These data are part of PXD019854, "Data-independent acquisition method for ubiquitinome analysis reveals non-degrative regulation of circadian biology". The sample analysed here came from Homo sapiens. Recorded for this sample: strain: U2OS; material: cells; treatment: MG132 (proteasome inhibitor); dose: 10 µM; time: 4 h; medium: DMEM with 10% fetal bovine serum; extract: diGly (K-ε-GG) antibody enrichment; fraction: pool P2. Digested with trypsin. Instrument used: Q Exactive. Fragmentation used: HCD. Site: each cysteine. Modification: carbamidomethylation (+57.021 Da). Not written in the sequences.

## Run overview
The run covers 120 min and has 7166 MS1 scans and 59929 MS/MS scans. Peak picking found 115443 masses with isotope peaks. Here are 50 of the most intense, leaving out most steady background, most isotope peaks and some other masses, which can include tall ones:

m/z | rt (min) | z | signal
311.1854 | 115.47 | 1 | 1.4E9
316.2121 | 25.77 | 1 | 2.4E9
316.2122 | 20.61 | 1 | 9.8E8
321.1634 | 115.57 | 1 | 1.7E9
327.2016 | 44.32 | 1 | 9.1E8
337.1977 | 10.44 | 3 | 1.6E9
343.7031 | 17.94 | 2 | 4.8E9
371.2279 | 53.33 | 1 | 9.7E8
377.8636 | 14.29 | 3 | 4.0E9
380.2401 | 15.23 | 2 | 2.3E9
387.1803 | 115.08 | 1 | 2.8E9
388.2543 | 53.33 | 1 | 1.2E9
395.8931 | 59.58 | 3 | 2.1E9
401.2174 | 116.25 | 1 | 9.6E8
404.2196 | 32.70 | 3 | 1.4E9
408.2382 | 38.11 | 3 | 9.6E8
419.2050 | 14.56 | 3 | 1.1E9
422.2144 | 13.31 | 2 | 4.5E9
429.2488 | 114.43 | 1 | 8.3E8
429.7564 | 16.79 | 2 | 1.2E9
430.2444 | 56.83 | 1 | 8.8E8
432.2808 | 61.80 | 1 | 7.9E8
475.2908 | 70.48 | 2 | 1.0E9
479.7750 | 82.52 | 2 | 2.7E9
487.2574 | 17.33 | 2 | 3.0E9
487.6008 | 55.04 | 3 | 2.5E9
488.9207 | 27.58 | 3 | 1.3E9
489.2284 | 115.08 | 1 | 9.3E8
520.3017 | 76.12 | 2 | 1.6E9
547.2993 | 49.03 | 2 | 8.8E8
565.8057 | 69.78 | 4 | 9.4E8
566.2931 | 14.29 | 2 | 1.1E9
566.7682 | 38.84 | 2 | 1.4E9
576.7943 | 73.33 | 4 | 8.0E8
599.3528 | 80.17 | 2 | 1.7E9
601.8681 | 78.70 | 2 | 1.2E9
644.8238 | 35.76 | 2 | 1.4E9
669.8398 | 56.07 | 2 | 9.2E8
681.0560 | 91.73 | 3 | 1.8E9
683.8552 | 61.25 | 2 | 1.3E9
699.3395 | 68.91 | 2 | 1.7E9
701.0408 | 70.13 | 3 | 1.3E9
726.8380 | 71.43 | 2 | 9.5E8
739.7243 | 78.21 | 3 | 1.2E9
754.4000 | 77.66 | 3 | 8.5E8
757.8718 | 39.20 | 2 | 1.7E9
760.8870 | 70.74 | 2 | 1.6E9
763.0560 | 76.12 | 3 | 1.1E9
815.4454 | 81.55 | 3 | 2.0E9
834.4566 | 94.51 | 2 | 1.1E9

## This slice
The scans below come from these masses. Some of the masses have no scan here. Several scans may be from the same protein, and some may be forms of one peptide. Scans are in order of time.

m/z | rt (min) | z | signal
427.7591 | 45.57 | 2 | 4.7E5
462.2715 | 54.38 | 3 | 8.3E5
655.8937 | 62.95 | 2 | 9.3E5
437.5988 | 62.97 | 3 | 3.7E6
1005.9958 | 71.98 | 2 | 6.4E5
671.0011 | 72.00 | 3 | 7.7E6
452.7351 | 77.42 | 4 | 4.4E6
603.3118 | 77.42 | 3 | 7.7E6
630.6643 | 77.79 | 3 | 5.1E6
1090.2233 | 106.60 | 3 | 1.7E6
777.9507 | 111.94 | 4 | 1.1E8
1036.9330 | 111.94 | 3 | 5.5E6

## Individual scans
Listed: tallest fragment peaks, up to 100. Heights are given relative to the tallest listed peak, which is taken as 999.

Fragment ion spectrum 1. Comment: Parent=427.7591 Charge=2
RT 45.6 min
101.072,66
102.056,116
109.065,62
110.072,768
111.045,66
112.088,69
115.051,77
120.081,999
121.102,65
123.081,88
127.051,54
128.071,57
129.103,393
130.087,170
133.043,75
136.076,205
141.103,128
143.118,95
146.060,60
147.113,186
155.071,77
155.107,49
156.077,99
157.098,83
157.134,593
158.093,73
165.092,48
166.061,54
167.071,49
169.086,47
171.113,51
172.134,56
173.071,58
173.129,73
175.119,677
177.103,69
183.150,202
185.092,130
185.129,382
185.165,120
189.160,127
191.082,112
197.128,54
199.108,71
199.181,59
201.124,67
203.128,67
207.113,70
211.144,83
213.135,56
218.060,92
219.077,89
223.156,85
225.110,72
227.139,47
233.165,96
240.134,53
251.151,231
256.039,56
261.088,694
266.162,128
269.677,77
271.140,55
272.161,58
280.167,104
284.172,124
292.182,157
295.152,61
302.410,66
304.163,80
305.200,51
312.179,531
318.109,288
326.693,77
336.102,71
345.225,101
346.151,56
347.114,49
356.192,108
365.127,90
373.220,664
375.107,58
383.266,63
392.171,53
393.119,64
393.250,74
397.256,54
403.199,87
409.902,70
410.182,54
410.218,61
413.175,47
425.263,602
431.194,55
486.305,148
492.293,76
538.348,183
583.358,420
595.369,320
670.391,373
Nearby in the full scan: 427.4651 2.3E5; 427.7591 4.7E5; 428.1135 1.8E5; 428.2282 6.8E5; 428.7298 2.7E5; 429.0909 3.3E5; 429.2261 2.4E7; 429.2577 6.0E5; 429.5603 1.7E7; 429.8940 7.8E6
Assigned peaks: y(1) +R at 175.12, y(3) +PT at 373.22, y(4) +L at 486.31, y(5) +P at 583.36, y(5)^2 at 292.18, y(6) +S at 670.39, b(2) +AL at 185.13, b(3) +S at 272.16, y(1)-NH3 at 158.09, y(3)-NH3 at 356.19, y(6)-H2O^2 at 326.69, a(2) at 157.13, immonium R-NH3 at 112.09
Top candidate: ALSPLPTR (65%)
Source protein: Pleckstrin homology-like domain family B member 1 (PHLDB1, Q86UU1), if the peptide is right

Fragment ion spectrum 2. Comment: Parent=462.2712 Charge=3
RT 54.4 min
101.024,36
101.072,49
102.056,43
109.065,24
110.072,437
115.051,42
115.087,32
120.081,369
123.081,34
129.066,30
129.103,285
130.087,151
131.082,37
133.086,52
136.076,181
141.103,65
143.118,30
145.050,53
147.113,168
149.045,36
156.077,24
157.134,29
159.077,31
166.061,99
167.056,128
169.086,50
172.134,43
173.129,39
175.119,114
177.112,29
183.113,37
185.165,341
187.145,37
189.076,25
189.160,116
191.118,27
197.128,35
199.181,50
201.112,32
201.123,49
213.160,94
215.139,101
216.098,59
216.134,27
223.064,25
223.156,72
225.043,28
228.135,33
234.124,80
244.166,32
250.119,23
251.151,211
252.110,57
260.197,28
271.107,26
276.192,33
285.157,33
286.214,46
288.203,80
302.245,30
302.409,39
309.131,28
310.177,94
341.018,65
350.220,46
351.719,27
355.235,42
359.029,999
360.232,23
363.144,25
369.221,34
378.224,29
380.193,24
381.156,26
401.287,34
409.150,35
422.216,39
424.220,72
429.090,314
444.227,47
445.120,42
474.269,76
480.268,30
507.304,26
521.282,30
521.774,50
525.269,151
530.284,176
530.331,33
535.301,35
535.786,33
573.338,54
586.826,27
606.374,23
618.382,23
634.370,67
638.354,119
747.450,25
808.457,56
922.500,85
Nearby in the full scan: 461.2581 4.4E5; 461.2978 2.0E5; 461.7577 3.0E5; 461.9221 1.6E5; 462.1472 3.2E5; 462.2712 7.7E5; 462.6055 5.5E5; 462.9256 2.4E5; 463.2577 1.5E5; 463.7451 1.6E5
Assigned peaks: y(1) +K at 147.11, y(2) +Y at 310.18, y(3) +N at 424.22, y(4) +T at 525.27, y(5) +I at 638.35, y(7) +GI at 808.46, y(8) +N at 922.50, y(9)^2 +H at 530.28, y(10)^2 +I at 586.83, b(2) +IV at 213.16, b(6) at 634.37, b(7) +I at 747.45, y(1)-H2O at 129.10, y(1)-NH3 at 130.09, y(9)-H2O^2 at 521.28, y(9)-NH3^2 at 521.77, a(2) at 185.17, a(6) at 606.37, int NGI at 285.16, int HNG at 309.13, int VIH at 350.22, int IHNG at 422.22, immonium H at 110.07, immonium Y at 136.08
Top candidate: IVIHNGIITNYK (99%)
Source protein: Glutamine--fructose-6-phosphate aminotransferase [isomerizing] 1 (GFPT1, Q06210)

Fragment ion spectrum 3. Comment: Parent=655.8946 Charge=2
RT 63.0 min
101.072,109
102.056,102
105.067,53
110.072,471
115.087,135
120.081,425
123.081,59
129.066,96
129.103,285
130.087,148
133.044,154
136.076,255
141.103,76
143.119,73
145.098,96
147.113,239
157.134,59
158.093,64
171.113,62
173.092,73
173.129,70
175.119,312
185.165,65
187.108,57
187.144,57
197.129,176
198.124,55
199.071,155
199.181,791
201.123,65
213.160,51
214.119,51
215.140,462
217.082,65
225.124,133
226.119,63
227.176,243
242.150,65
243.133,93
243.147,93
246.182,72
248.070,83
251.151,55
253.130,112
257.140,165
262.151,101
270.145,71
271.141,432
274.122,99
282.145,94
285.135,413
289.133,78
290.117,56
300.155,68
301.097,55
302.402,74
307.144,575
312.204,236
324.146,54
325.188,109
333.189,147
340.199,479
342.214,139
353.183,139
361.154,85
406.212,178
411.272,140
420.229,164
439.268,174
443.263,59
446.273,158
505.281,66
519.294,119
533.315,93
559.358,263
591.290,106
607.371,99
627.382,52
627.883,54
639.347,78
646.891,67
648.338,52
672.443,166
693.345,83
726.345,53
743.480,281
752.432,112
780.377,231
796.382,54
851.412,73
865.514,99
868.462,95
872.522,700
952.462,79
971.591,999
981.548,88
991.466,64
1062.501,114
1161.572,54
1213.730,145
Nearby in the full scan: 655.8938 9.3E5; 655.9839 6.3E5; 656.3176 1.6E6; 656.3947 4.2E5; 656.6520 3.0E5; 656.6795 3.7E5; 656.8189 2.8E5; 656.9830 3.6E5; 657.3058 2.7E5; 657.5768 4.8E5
Assigned peaks: y(1) +R at 175.12, y(2) +S at 262.15, y(3) +A at 333.19, y(4) +L at 446.27, y(5) +L at 559.36, y(6) +I at 672.44, y(7) +A at 743.48, y(8) +E at 872.52, y(9) +V at 971.59, y(10) +K(+114.04) at 1213.73, y(10)^2 at 607.37, b(2) +PK(+114.04) at 340.20, b(3) +V at 439.27, b(5) +EA at 639.35, b(6) +I at 752.43, b(7) +L at 865.51, y(1)-NH3 at 158.09, a(2) at 312.20, a(3) at 411.27, precursor-H2O^2 at 646.89, int VEA-H2O at 282.15, int VEA at 300.16, immonium E at 102.06
Top candidate: PK(+114.04)VEAILLASR (99%)
Source protein: Disheveled-associated activator of morphogenesis 2 (DAAM2, Q86T65)

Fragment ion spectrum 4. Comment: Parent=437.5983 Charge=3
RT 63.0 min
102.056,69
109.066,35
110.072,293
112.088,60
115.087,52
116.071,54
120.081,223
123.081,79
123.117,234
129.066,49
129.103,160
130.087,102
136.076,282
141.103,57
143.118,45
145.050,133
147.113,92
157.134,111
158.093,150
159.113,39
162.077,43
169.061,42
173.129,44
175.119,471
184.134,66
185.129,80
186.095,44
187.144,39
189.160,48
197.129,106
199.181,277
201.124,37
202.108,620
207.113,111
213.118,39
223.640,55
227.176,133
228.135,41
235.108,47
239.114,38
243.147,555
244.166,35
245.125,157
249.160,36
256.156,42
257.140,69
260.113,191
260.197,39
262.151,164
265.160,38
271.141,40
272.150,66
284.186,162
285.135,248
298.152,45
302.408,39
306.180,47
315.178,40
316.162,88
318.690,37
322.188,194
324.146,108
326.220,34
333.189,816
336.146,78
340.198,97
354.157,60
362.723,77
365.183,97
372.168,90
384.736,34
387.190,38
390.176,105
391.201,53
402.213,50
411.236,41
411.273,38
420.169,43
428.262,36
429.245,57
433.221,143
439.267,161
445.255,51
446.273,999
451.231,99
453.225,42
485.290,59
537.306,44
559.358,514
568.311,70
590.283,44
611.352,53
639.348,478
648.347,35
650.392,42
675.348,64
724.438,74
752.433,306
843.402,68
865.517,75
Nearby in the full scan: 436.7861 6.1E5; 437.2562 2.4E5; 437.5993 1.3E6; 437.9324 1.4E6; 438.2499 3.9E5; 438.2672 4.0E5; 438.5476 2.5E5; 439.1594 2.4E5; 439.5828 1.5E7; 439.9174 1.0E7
The same neutral mass as scan 3, in a different charge state and at about the same time. The peaks in common include that scan's b(5), b(6), b(7), y(1), y(2), y(3), y(4) and y(5).
Assigned peaks: y(1) +R at 175.12, y(2) +S at 262.15, y(3) +A at 333.19, y(4) +L at 446.27, y(4)^2 at 223.64, y(5) +L at 559.36, b(2) +PK(+114.04) at 340.20, b(3) +V at 439.27, b(4) +E at 568.31, b(5) +A at 639.35, b(6) +I at 752.43, b(7) +L at 865.52, y(1)-NH3 at 158.09, y(2)-NH3 at 245.13, y(3)-H2O at 315.18, y(3)-NH3 at 316.16, y(4)-H2O at 428.26, y(4)-NH3 at 429.25, b(2)-H2O at 322.19, a(3) at 411.27, a(5) at 611.35, a(6) at 724.44, int AI-CO at 157.13, int AI at 185.13, int IL-CO at 199.18, int IL at 227.18, immonium E at 102.06, immonium R-NH3 at 112.09
Top candidate: PK(+114.04)VEAILLASR (99%)
Source protein: Disheveled-associated activator of morphogenesis 2 (DAAM2, Q86T65)

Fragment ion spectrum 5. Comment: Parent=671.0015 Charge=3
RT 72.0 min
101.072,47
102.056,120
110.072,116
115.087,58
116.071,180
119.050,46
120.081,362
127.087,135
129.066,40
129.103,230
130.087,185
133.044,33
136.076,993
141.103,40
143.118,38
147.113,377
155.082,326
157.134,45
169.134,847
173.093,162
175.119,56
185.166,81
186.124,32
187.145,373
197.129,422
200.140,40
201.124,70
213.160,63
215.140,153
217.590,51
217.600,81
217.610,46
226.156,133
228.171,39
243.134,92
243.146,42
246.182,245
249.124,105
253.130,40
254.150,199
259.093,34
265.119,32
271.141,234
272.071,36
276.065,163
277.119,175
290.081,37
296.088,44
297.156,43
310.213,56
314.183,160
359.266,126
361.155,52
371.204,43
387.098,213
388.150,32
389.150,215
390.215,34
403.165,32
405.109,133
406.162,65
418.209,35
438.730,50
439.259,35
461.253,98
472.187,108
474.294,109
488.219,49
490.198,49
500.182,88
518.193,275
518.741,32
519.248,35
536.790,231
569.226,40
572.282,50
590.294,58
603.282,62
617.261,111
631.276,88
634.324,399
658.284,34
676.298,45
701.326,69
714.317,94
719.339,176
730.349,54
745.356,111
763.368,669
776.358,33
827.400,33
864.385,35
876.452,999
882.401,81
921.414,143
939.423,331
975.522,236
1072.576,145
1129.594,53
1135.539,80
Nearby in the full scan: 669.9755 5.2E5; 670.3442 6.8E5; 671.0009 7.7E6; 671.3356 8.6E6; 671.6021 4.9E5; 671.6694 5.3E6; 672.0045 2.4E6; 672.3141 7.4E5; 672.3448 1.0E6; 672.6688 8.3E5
Assigned peaks: y(1) +K at 147.11, y(2) +V at 246.18, y(3) +I at 359.27, y(4) +D at 474.29, y(5) +C at 634.32, y(6) +E at 763.37, y(7) +I at 876.45, y(7)^2 at 438.73, y(8) +V at 975.52, y(9) +P at 1072.58, y(9)^2 at 536.79, y(10) +G at 1129.59, b(2) +AK(+114.04) at 314.18, b(3) +F at 461.25, b(4) +E at 590.29, b(5) +E at 719.34, b(6) +Y at 882.40, b(7) +G at 939.42, b(8)^2 +P at 518.74, b(9) +V at 1135.54, y(1)-H2O at 129.10, y(1)-NH3 at 130.09, y(2)-H2O at 228.17, y(6)-H2O at 745.36, b(2)-NH3 at 297.16, b(4)-H2O at 572.28, b(5)-H2O at 701.33, b(6)-H2O at 864.39, b(7)-H2O at 921.41, int GP-CO at 127.09, int GP at 155.08, int PV-CO at 169.13, int VI-CO at 185.17, int PV at 197.13, int VI at 213.16, int IE-CO at 215.14, int IE at 243.13, int FE-CO at 249.12, int GPV at 254.15, int EE at 259.09, int EC-H2O at 272.07, int CD at 276.07, int FE at 277.12, int EC at 290.08, int PVI at 310.21, int ECD-H2O at 387.10, int FEE-H2O at 388.15, int CDI at 389.15, int K(+114.04)F at 390.22, int IEC at 403.17, int ECD at 405.11, int FEE at 406.16, int PVIE at 439.26, int CDIV at 488.22, int IECD at 518.19, int FEEY at 569.23, int PVIECD at 714.32, immonium E at 102.06, immonium F at 120.08, immonium C(cam) at 133.04, immonium Y at 136.08, b(8)^2 M+1 at 519.25
Top candidate: AK(+114.04)FEEYGPVIECDIVK (99%)
Source protein: RNA-binding protein 4B (RBM4B, Q9BQ04) (or a close relative)

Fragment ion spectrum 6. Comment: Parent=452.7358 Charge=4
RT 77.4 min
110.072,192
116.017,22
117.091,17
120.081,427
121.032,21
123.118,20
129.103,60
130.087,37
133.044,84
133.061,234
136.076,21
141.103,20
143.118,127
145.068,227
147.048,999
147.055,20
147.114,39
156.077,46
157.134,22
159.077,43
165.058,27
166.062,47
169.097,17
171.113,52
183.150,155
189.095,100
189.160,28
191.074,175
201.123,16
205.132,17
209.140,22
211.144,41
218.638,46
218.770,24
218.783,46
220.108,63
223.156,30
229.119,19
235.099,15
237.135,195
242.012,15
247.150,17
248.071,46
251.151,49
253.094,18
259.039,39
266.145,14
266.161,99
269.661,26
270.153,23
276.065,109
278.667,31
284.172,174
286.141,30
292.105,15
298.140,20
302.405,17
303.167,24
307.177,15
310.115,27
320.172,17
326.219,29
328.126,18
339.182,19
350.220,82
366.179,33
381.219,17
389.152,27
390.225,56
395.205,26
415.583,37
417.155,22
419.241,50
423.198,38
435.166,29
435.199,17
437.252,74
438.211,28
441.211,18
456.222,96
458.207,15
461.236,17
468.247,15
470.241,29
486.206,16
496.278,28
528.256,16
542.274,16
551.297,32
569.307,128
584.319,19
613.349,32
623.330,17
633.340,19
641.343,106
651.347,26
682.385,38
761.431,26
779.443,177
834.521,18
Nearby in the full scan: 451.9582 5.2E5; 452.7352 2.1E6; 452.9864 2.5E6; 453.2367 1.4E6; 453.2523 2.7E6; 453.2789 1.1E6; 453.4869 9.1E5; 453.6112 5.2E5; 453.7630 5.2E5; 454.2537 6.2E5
Assigned peaks: y(1) +K at 147.11, y(2) +H at 284.17, y(4) +GD at 456.22, y(5) +L at 569.31, y(6) +I at 682.39, y(7) +P at 779.44, y(7)^2 at 390.23, y(8)^2 +C at 470.24, b(2) +VH at 237.14, b(3) +L at 350.22, b(4) +S at 437.25, b(5) +F at 584.32, b(6) +G at 641.34, y(1)-H2O at 129.10, y(1)-NH3 at 130.09, y(2)-H2O at 266.16, y(4)-H2O at 438.21, y(5)-H2O at 551.30, y(7)-H2O at 761.43, y(7)-H2O^2 at 381.22, y(8)-H2O^2 at 461.24, b(4)-H2O at 419.24, b(6)-H2O at 623.33, a(2) at 209.14, a(6) at 613.35, int GLD at 286.14, int GDH at 310.12, int LDC at 389.15, int LGDH at 423.20, int LDCP at 486.21, int PILGD at 496.28, int PILGDH at 633.34, immonium H at 110.07, immonium F at 120.08, immonium C(cam) at 133.04
Top candidate: VHLSFGLDCPILGDHK (99%)
Source protein: Pseudouridylate synthase RPUSD4, mitochondrial (RPUSD4, Q96CM3)

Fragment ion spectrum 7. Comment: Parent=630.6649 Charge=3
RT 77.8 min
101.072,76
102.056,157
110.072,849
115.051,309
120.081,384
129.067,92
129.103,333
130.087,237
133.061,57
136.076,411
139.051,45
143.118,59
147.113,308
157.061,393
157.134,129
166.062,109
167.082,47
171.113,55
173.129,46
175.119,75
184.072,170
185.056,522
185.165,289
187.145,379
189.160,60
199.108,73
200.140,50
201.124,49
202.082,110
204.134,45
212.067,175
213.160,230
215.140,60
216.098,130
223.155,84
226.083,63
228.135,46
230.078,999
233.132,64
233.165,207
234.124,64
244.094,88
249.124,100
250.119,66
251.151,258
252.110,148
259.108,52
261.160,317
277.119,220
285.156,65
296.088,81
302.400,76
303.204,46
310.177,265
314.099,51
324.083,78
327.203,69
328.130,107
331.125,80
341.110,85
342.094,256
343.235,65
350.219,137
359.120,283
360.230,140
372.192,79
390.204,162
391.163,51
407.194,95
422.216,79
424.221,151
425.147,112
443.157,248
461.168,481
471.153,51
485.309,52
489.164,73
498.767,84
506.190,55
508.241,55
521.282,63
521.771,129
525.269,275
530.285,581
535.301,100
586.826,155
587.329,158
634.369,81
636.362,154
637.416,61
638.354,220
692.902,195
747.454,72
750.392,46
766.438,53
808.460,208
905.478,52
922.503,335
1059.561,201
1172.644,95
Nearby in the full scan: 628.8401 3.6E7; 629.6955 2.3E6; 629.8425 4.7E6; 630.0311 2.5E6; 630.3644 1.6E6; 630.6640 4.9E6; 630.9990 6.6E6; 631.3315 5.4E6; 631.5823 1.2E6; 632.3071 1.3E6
Compared with scan 2, this peptide measures about 505.18 Da heavier. The peaks in common include scan 2's y(2), y(3), y(4), y(5), y(7), y(8), y(9)^2 and y(10)^2.
Assigned peaks: y(1) +K at 147.11, y(2) +Y at 310.18, y(3) +N at 424.22, y(4) +T at 525.27, y(5) +I at 638.35, y(7) +GI at 808.46, y(8) +N at 922.50, y(9) +H at 1059.56, y(9)^2 at 530.29, y(10) +I at 1172.64, y(10)^2 at 586.83, y(11)^2 +V at 636.36, y(12)^2 +I at 692.90, y(13)^2 +F at 766.44, b(2) +NN(+0.98) at 230.08, b(3) +E at 359.12, b(4) +F at 506.19, y(1)-H2O at 129.10, y(1)-NH3 at 130.09, y(3)-NH3 at 407.19, y(4)-NH3 at 508.24, y(8)-NH3 at 905.48, y(9)-H2O^2 at 521.28, y(9)-NH3^2 at 521.77, b(2)-H2O at 212.07, b(3)-H2O at 341.11, b(3)-NH3 at 342.09, b(4)-NH3 at 489.16, a(2) at 202.08, a(3) at 331.13, int GI-CO at 143.12, int GI at 171.11, int IV-CO at 185.17, int IT-CO at 187.15, int IV at 213.16, int IT at 215.14, int TN at 216.10, int IH-CO at 223.16, int FI-CO at 233.17, int EF-CO at 249.12, int IH at 251.15, int HN at 252.11, int EF-H2O at 259.11, int FI at 261.16, int EF at 277.12, int NGI at 285.16, int VIH at 350.22, int FIV at 360.23, int EFI-H2O at 372.19, int EFI at 390.20, int IHNG at 422.22, immonium E at 102.06, immonium H at 110.07, immonium F at 120.08, immonium Y at 136.08, y(10)^2 M+1 at 587.33
Top candidate: NN(+0.98)EFIVIHNGIITNYK (75%); else N(+0.98)NEFIVIHNGIITNYK (20%)
The fragments leave the site open.
Source protein: Glutamine--fructose-6-phosphate aminotransferase [isomerizing] 1 (GFPT1, Q06210)

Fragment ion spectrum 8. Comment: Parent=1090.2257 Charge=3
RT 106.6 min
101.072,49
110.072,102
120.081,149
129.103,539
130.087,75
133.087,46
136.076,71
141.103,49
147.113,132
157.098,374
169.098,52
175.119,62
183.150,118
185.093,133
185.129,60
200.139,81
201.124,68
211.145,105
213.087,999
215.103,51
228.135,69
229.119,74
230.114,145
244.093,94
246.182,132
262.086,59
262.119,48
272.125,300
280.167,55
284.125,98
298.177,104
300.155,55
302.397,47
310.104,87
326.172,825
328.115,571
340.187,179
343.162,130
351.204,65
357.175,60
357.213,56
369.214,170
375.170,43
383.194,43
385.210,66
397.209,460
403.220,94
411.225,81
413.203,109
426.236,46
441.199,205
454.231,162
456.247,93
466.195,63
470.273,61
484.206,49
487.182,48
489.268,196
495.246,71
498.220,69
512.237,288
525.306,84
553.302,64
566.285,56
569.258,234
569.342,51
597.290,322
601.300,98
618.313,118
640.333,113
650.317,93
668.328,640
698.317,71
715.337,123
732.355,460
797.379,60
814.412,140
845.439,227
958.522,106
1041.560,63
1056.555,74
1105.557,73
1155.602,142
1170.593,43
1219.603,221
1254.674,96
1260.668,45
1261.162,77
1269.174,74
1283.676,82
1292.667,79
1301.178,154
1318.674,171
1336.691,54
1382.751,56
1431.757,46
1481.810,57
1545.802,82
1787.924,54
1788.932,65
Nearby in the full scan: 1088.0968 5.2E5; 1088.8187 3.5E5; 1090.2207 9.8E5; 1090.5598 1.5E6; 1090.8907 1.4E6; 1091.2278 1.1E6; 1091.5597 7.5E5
Assigned peaks: y(1) +K at 147.11, y(2) +V at 246.18, y(4) +NE at 489.27, y(5) +E at 618.31, y(6) +N at 732.36, y(7) +I at 845.44, y(8) +L at 958.52, y(9) +M(+15.99) at 1105.56, y(10) +N at 1219.60, y(11) +V at 1318.67, y(12) +I at 1431.76, y(13) +N at 1545.80, y(14) +K(+114.04) at 1787.92, y(21)^2 at 1301.18, y(22)^2 +A at 1336.69, b(2) +GV at 157.10, b(3) +D at 272.13, b(5) +PD at 484.21, b(6) +L at 597.29, b(7) +A at 668.33, y(1)-NH3 at 130.09, y(3)-H2O at 357.21, y(9)-CH4SO at 1041.56, y(10)-CH4SO at 1155.60, y(10)-H2O^2 at 601.30, y(11)-CH4SO at 1254.67, y(13)-CH4SO at 1481.81, y(21)-CH4SO^2 at 1269.17, y(21)-NH3^2 at 1292.67, b(5)-H2O at 466.20, b(7)-H2O at 650.32, a(2) at 129.10, a(7) at 640.33, int DLA at 300.16, int PDL at 326.17, int DPD at 328.12, int PLE at 340.19, int NEV at 343.16, int LEN at 357.18, int NM(+15.99)L at 375.17, int PDLA at 397.21, int APLE at 411.23, int DPDL at 441.20, int PLEN at 454.23, int K(+114.04)NI at 470.27, int NENE at 487.18, int VK(+114.04)NI at 569.34, immonium F at 120.08, y(14) M+1 at 1788.93
Top candidate: GVDPDLAPLENFNVK(+114.04)NIVNM(+15.99)LINENEVK (99%)
Source protein: Disheveled-associated activator of morphogenesis 2 (DAAM2, Q86T65)

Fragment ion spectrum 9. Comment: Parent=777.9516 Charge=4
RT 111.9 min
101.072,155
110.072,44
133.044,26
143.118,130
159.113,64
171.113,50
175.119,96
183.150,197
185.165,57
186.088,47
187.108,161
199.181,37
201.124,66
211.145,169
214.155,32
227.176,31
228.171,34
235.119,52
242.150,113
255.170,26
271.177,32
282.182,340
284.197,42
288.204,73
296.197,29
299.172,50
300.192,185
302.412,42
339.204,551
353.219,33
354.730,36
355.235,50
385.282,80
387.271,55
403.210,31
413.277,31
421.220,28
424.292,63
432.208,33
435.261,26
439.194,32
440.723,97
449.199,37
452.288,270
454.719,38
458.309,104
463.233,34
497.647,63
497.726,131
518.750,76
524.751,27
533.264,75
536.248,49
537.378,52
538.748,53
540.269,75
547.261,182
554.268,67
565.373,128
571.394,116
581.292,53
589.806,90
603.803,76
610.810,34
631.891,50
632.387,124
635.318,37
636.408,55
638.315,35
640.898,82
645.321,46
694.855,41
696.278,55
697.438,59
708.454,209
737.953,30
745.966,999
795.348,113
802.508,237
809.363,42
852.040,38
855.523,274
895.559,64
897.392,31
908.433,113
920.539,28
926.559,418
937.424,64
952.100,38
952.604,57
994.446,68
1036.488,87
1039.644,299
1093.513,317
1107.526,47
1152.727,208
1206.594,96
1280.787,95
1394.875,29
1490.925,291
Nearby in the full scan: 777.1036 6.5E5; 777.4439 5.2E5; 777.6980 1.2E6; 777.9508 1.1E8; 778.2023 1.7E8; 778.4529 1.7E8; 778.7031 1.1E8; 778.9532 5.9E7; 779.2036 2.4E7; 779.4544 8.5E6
Assigned peaks: y(1) +R at 175.12, y(2) +L at 288.20, y(3) +V at 387.27, y(4) +A at 458.31, y(5) +L at 571.39, y(6) +H at 708.45, y(6)^2 at 354.73, y(7) +F at 855.52, y(8) +A at 926.56, y(9) +L at 1039.64, y(10) +L at 1152.73, y(11) +Q at 1280.79, y(11)^2 at 640.90, y(12)^2 +L at 697.44, y(13) +P at 1490.93, y(13)^2 at 745.97, y(13)^3 at 497.65, y(14)^2 +I at 802.51, y(15)^2 +V at 852.04, y(16)^2 +S at 895.56, y(17)^2 +L at 952.10, b(4) at 421.22, b(6) +VD at 635.32, b(7) +C at 795.35, b(8) +L at 908.43, b(8)^2 at 454.72, b(9) +Q at 1036.49, b(9)^2 at 518.75, b(10) +G at 1093.51, b(10)^2 at 547.26, b(11) +I at 1206.59, b(11)^2 at 603.80, y(2)-NH3 at 271.18, y(11)-NH3^2 at 632.39, b(4)-H2O at 403.21, b(10)-NH3^2 at 538.75, b(13)-H2O^2 at 694.86, int GI-CO at 143.12, int SV-CO at 159.11, int GI at 171.11, int IP-CO at 183.15, int QG at 186.09, int SV at 187.11, int IL-CO at 199.18, int LS at 201.12, int IP at 211.15, int LQ-CO at 214.16, int IL at 227.18, int PH at 235.12, int LQ at 242.15, int LSV-H2O at 282.18, int GIL at 284.20, int LQG at 299.17, int LSV at 300.19, int PLQ at 339.20, int LQL at 355.24, int ILSV at 413.28, int HSVD at 439.19, int IPLQ at 452.29, int PHSVD at 536.25, int PLQLL at 565.37, int PLQLLA at 636.41, int PHSVDC at 696.28, immonium Q at 101.07, immonium H at 110.07, immonium C(cam) at 133.04, y(17)^2 M+1 at 952.60
Top candidate: VPHSVDCLQGILSVIPLQLLAFHLAVLR (99%)
Source protein: Glutamine--fructose-6-phosphate aminotransferase [isomerizing] 1 (GFPT1, Q06210)

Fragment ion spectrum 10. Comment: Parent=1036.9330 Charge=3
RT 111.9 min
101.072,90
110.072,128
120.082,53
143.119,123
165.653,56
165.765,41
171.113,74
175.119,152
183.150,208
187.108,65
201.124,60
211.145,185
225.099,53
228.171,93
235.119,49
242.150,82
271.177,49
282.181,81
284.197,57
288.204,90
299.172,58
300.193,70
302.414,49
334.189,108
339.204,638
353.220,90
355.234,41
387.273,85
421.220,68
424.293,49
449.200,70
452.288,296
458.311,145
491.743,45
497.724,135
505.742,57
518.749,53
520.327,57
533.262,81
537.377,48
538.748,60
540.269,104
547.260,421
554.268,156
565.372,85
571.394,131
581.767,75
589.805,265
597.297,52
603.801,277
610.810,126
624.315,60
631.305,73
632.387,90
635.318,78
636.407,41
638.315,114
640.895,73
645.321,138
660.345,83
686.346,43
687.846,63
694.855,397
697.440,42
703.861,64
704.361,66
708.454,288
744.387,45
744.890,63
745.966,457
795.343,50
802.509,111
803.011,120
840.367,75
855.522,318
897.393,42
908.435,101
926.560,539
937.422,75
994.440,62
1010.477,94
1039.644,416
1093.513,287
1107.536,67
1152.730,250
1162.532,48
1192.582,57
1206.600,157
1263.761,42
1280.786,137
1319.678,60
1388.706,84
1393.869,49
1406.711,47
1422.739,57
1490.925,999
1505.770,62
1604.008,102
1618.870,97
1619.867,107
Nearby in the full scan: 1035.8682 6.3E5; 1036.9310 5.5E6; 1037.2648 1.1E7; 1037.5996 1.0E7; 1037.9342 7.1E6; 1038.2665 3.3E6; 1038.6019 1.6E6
Same neutral mass as scan 9, at another charge and at about the same time. Recurring here: scan 9's y(9), y(10), y(11), y(11)^2, y(12)^2, y(13), y(13)^2 and y(14)^2.
Assigned peaks: y(1) +R at 175.12, y(2) +L at 288.20, y(3) +V at 387.27, y(4) +A at 458.31, y(5) +L at 571.39, y(6) +H at 708.45, y(7) +F at 855.52, y(8) +A at 926.56, y(9) +L at 1039.64, y(9)^2 at 520.33, y(10) +L at 1152.73, y(11) +Q at 1280.79, y(11)^2 at 640.90, y(12) +L at 1393.87, y(12)^2 at 697.44, y(13) +P at 1490.93, y(13)^2 at 745.97, y(14) +I at 1604.01, y(14)^2 at 802.51, b(3) +VPH at 334.19, b(4) +S at 421.22, b(6) +VD at 635.32, b(7) +C at 795.34, b(8) +L at 908.44, b(9)^2 +Q at 518.75, b(10) +G at 1093.51, b(10)^2 at 547.26, b(11) +I at 1206.60, b(11)^2 at 603.80, b(12) +L at 1319.68, b(12)^2 at 660.35, b(13) +S at 1406.71, b(13)^2 at 703.86, b(14) +V at 1505.77, b(15) +I at 1618.87, y(2)-NH3 at 271.18, y(11)-NH3 at 1263.76, y(11)-NH3^2 at 632.39, b(10)-NH3^2 at 538.75, b(13)-H2O at 1388.71, b(13)-H2O^2 at 694.86, b(14)-H2O^2 at 744.39, int GI-CO at 143.12, int GI at 171.11, int IP-CO at 183.15, int SV at 187.11, int LS at 201.12, int IP at 211.15, int HS at 225.10, int PH at 235.12, int LQ at 242.15, int LSV-H2O at 282.18, int GIL at 284.20, int LQG at 299.17, int LSV at 300.19, int PLQ at 339.20, int LQL at 355.23, int IPLQ at 452.29, int PLQLL at 565.37, int PLQLLA at 636.41, immonium Q at 101.07, immonium H at 110.07, immonium F at 120.08, b(13)^2 M+1 at 704.36, b(14)-H2O^2 M+1 at 744.89, y(14)^2 M+1 at 803.01, b(15) M+1 at 1619.87
Top candidate: VPHSVDCLQGILSVIPLQLLAFHLAVLR (99%)
Source protein: Glutamine--fructose-6-phosphate aminotransferase [isomerizing] 1 (GFPT1, Q06210)

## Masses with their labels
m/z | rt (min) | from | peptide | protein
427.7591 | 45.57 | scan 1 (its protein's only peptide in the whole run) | ALSPLPTR (uncertain) | PHLDB1, if the peptide is right (rests on one peptide)
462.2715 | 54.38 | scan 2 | IVIHNGIITNYK | GFPT1
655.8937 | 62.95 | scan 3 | PK(+114.04)VEAILLASR | DAAM2
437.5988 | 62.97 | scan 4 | PK(+114.04)VEAILLASR | DAAM2
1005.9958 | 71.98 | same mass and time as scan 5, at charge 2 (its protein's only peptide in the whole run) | AK(+114.04)FEEYGPVIECDIVK | RBM4B (or a close relative) (rests on one peptide)
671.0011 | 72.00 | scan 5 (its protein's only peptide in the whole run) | AK(+114.04)FEEYGPVIECDIVK | RBM4B (or a close relative) (rests on one peptide)
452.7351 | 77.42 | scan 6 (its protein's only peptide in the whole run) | VHLSFGLDCPILGDHK | RPUSD4 (rests on one peptide)
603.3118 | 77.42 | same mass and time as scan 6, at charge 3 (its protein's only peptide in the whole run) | VHLSFGLDCPILGDHK | RPUSD4 (rests on one peptide)
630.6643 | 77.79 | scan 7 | NN(+0.98)EFIVIHNGIITNYK (site uncertain) | GFPT1
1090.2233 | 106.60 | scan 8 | GVDPDLAPLENFNVK(+114.04)NIVNM(+15.99)LINENEVK | DAAM2
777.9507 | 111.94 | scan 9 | VPHSVDCLQGILSVIPLQLLAFHLAVLR | GFPT1
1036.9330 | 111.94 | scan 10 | VPHSVDCLQGILSVIPLQLLAFHLAVLR | GFPT1

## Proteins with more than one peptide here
- Scans 2, 7, 9 and 10: 3 peptides of Glutamine--fructose-6-phosphate aminotransferase [isomerizing] 1 (GFPT1, Q06210). These scans cover residues 115-130 and 655-682 of its 699 residues.
- Scans 3, 4 and 8: 2 peptides of Disheveled-associated activator of morphogenesis 2 (DAAM2, Q86T65). These scans cover residues 415-442 and 777-787 of its 1068 residues.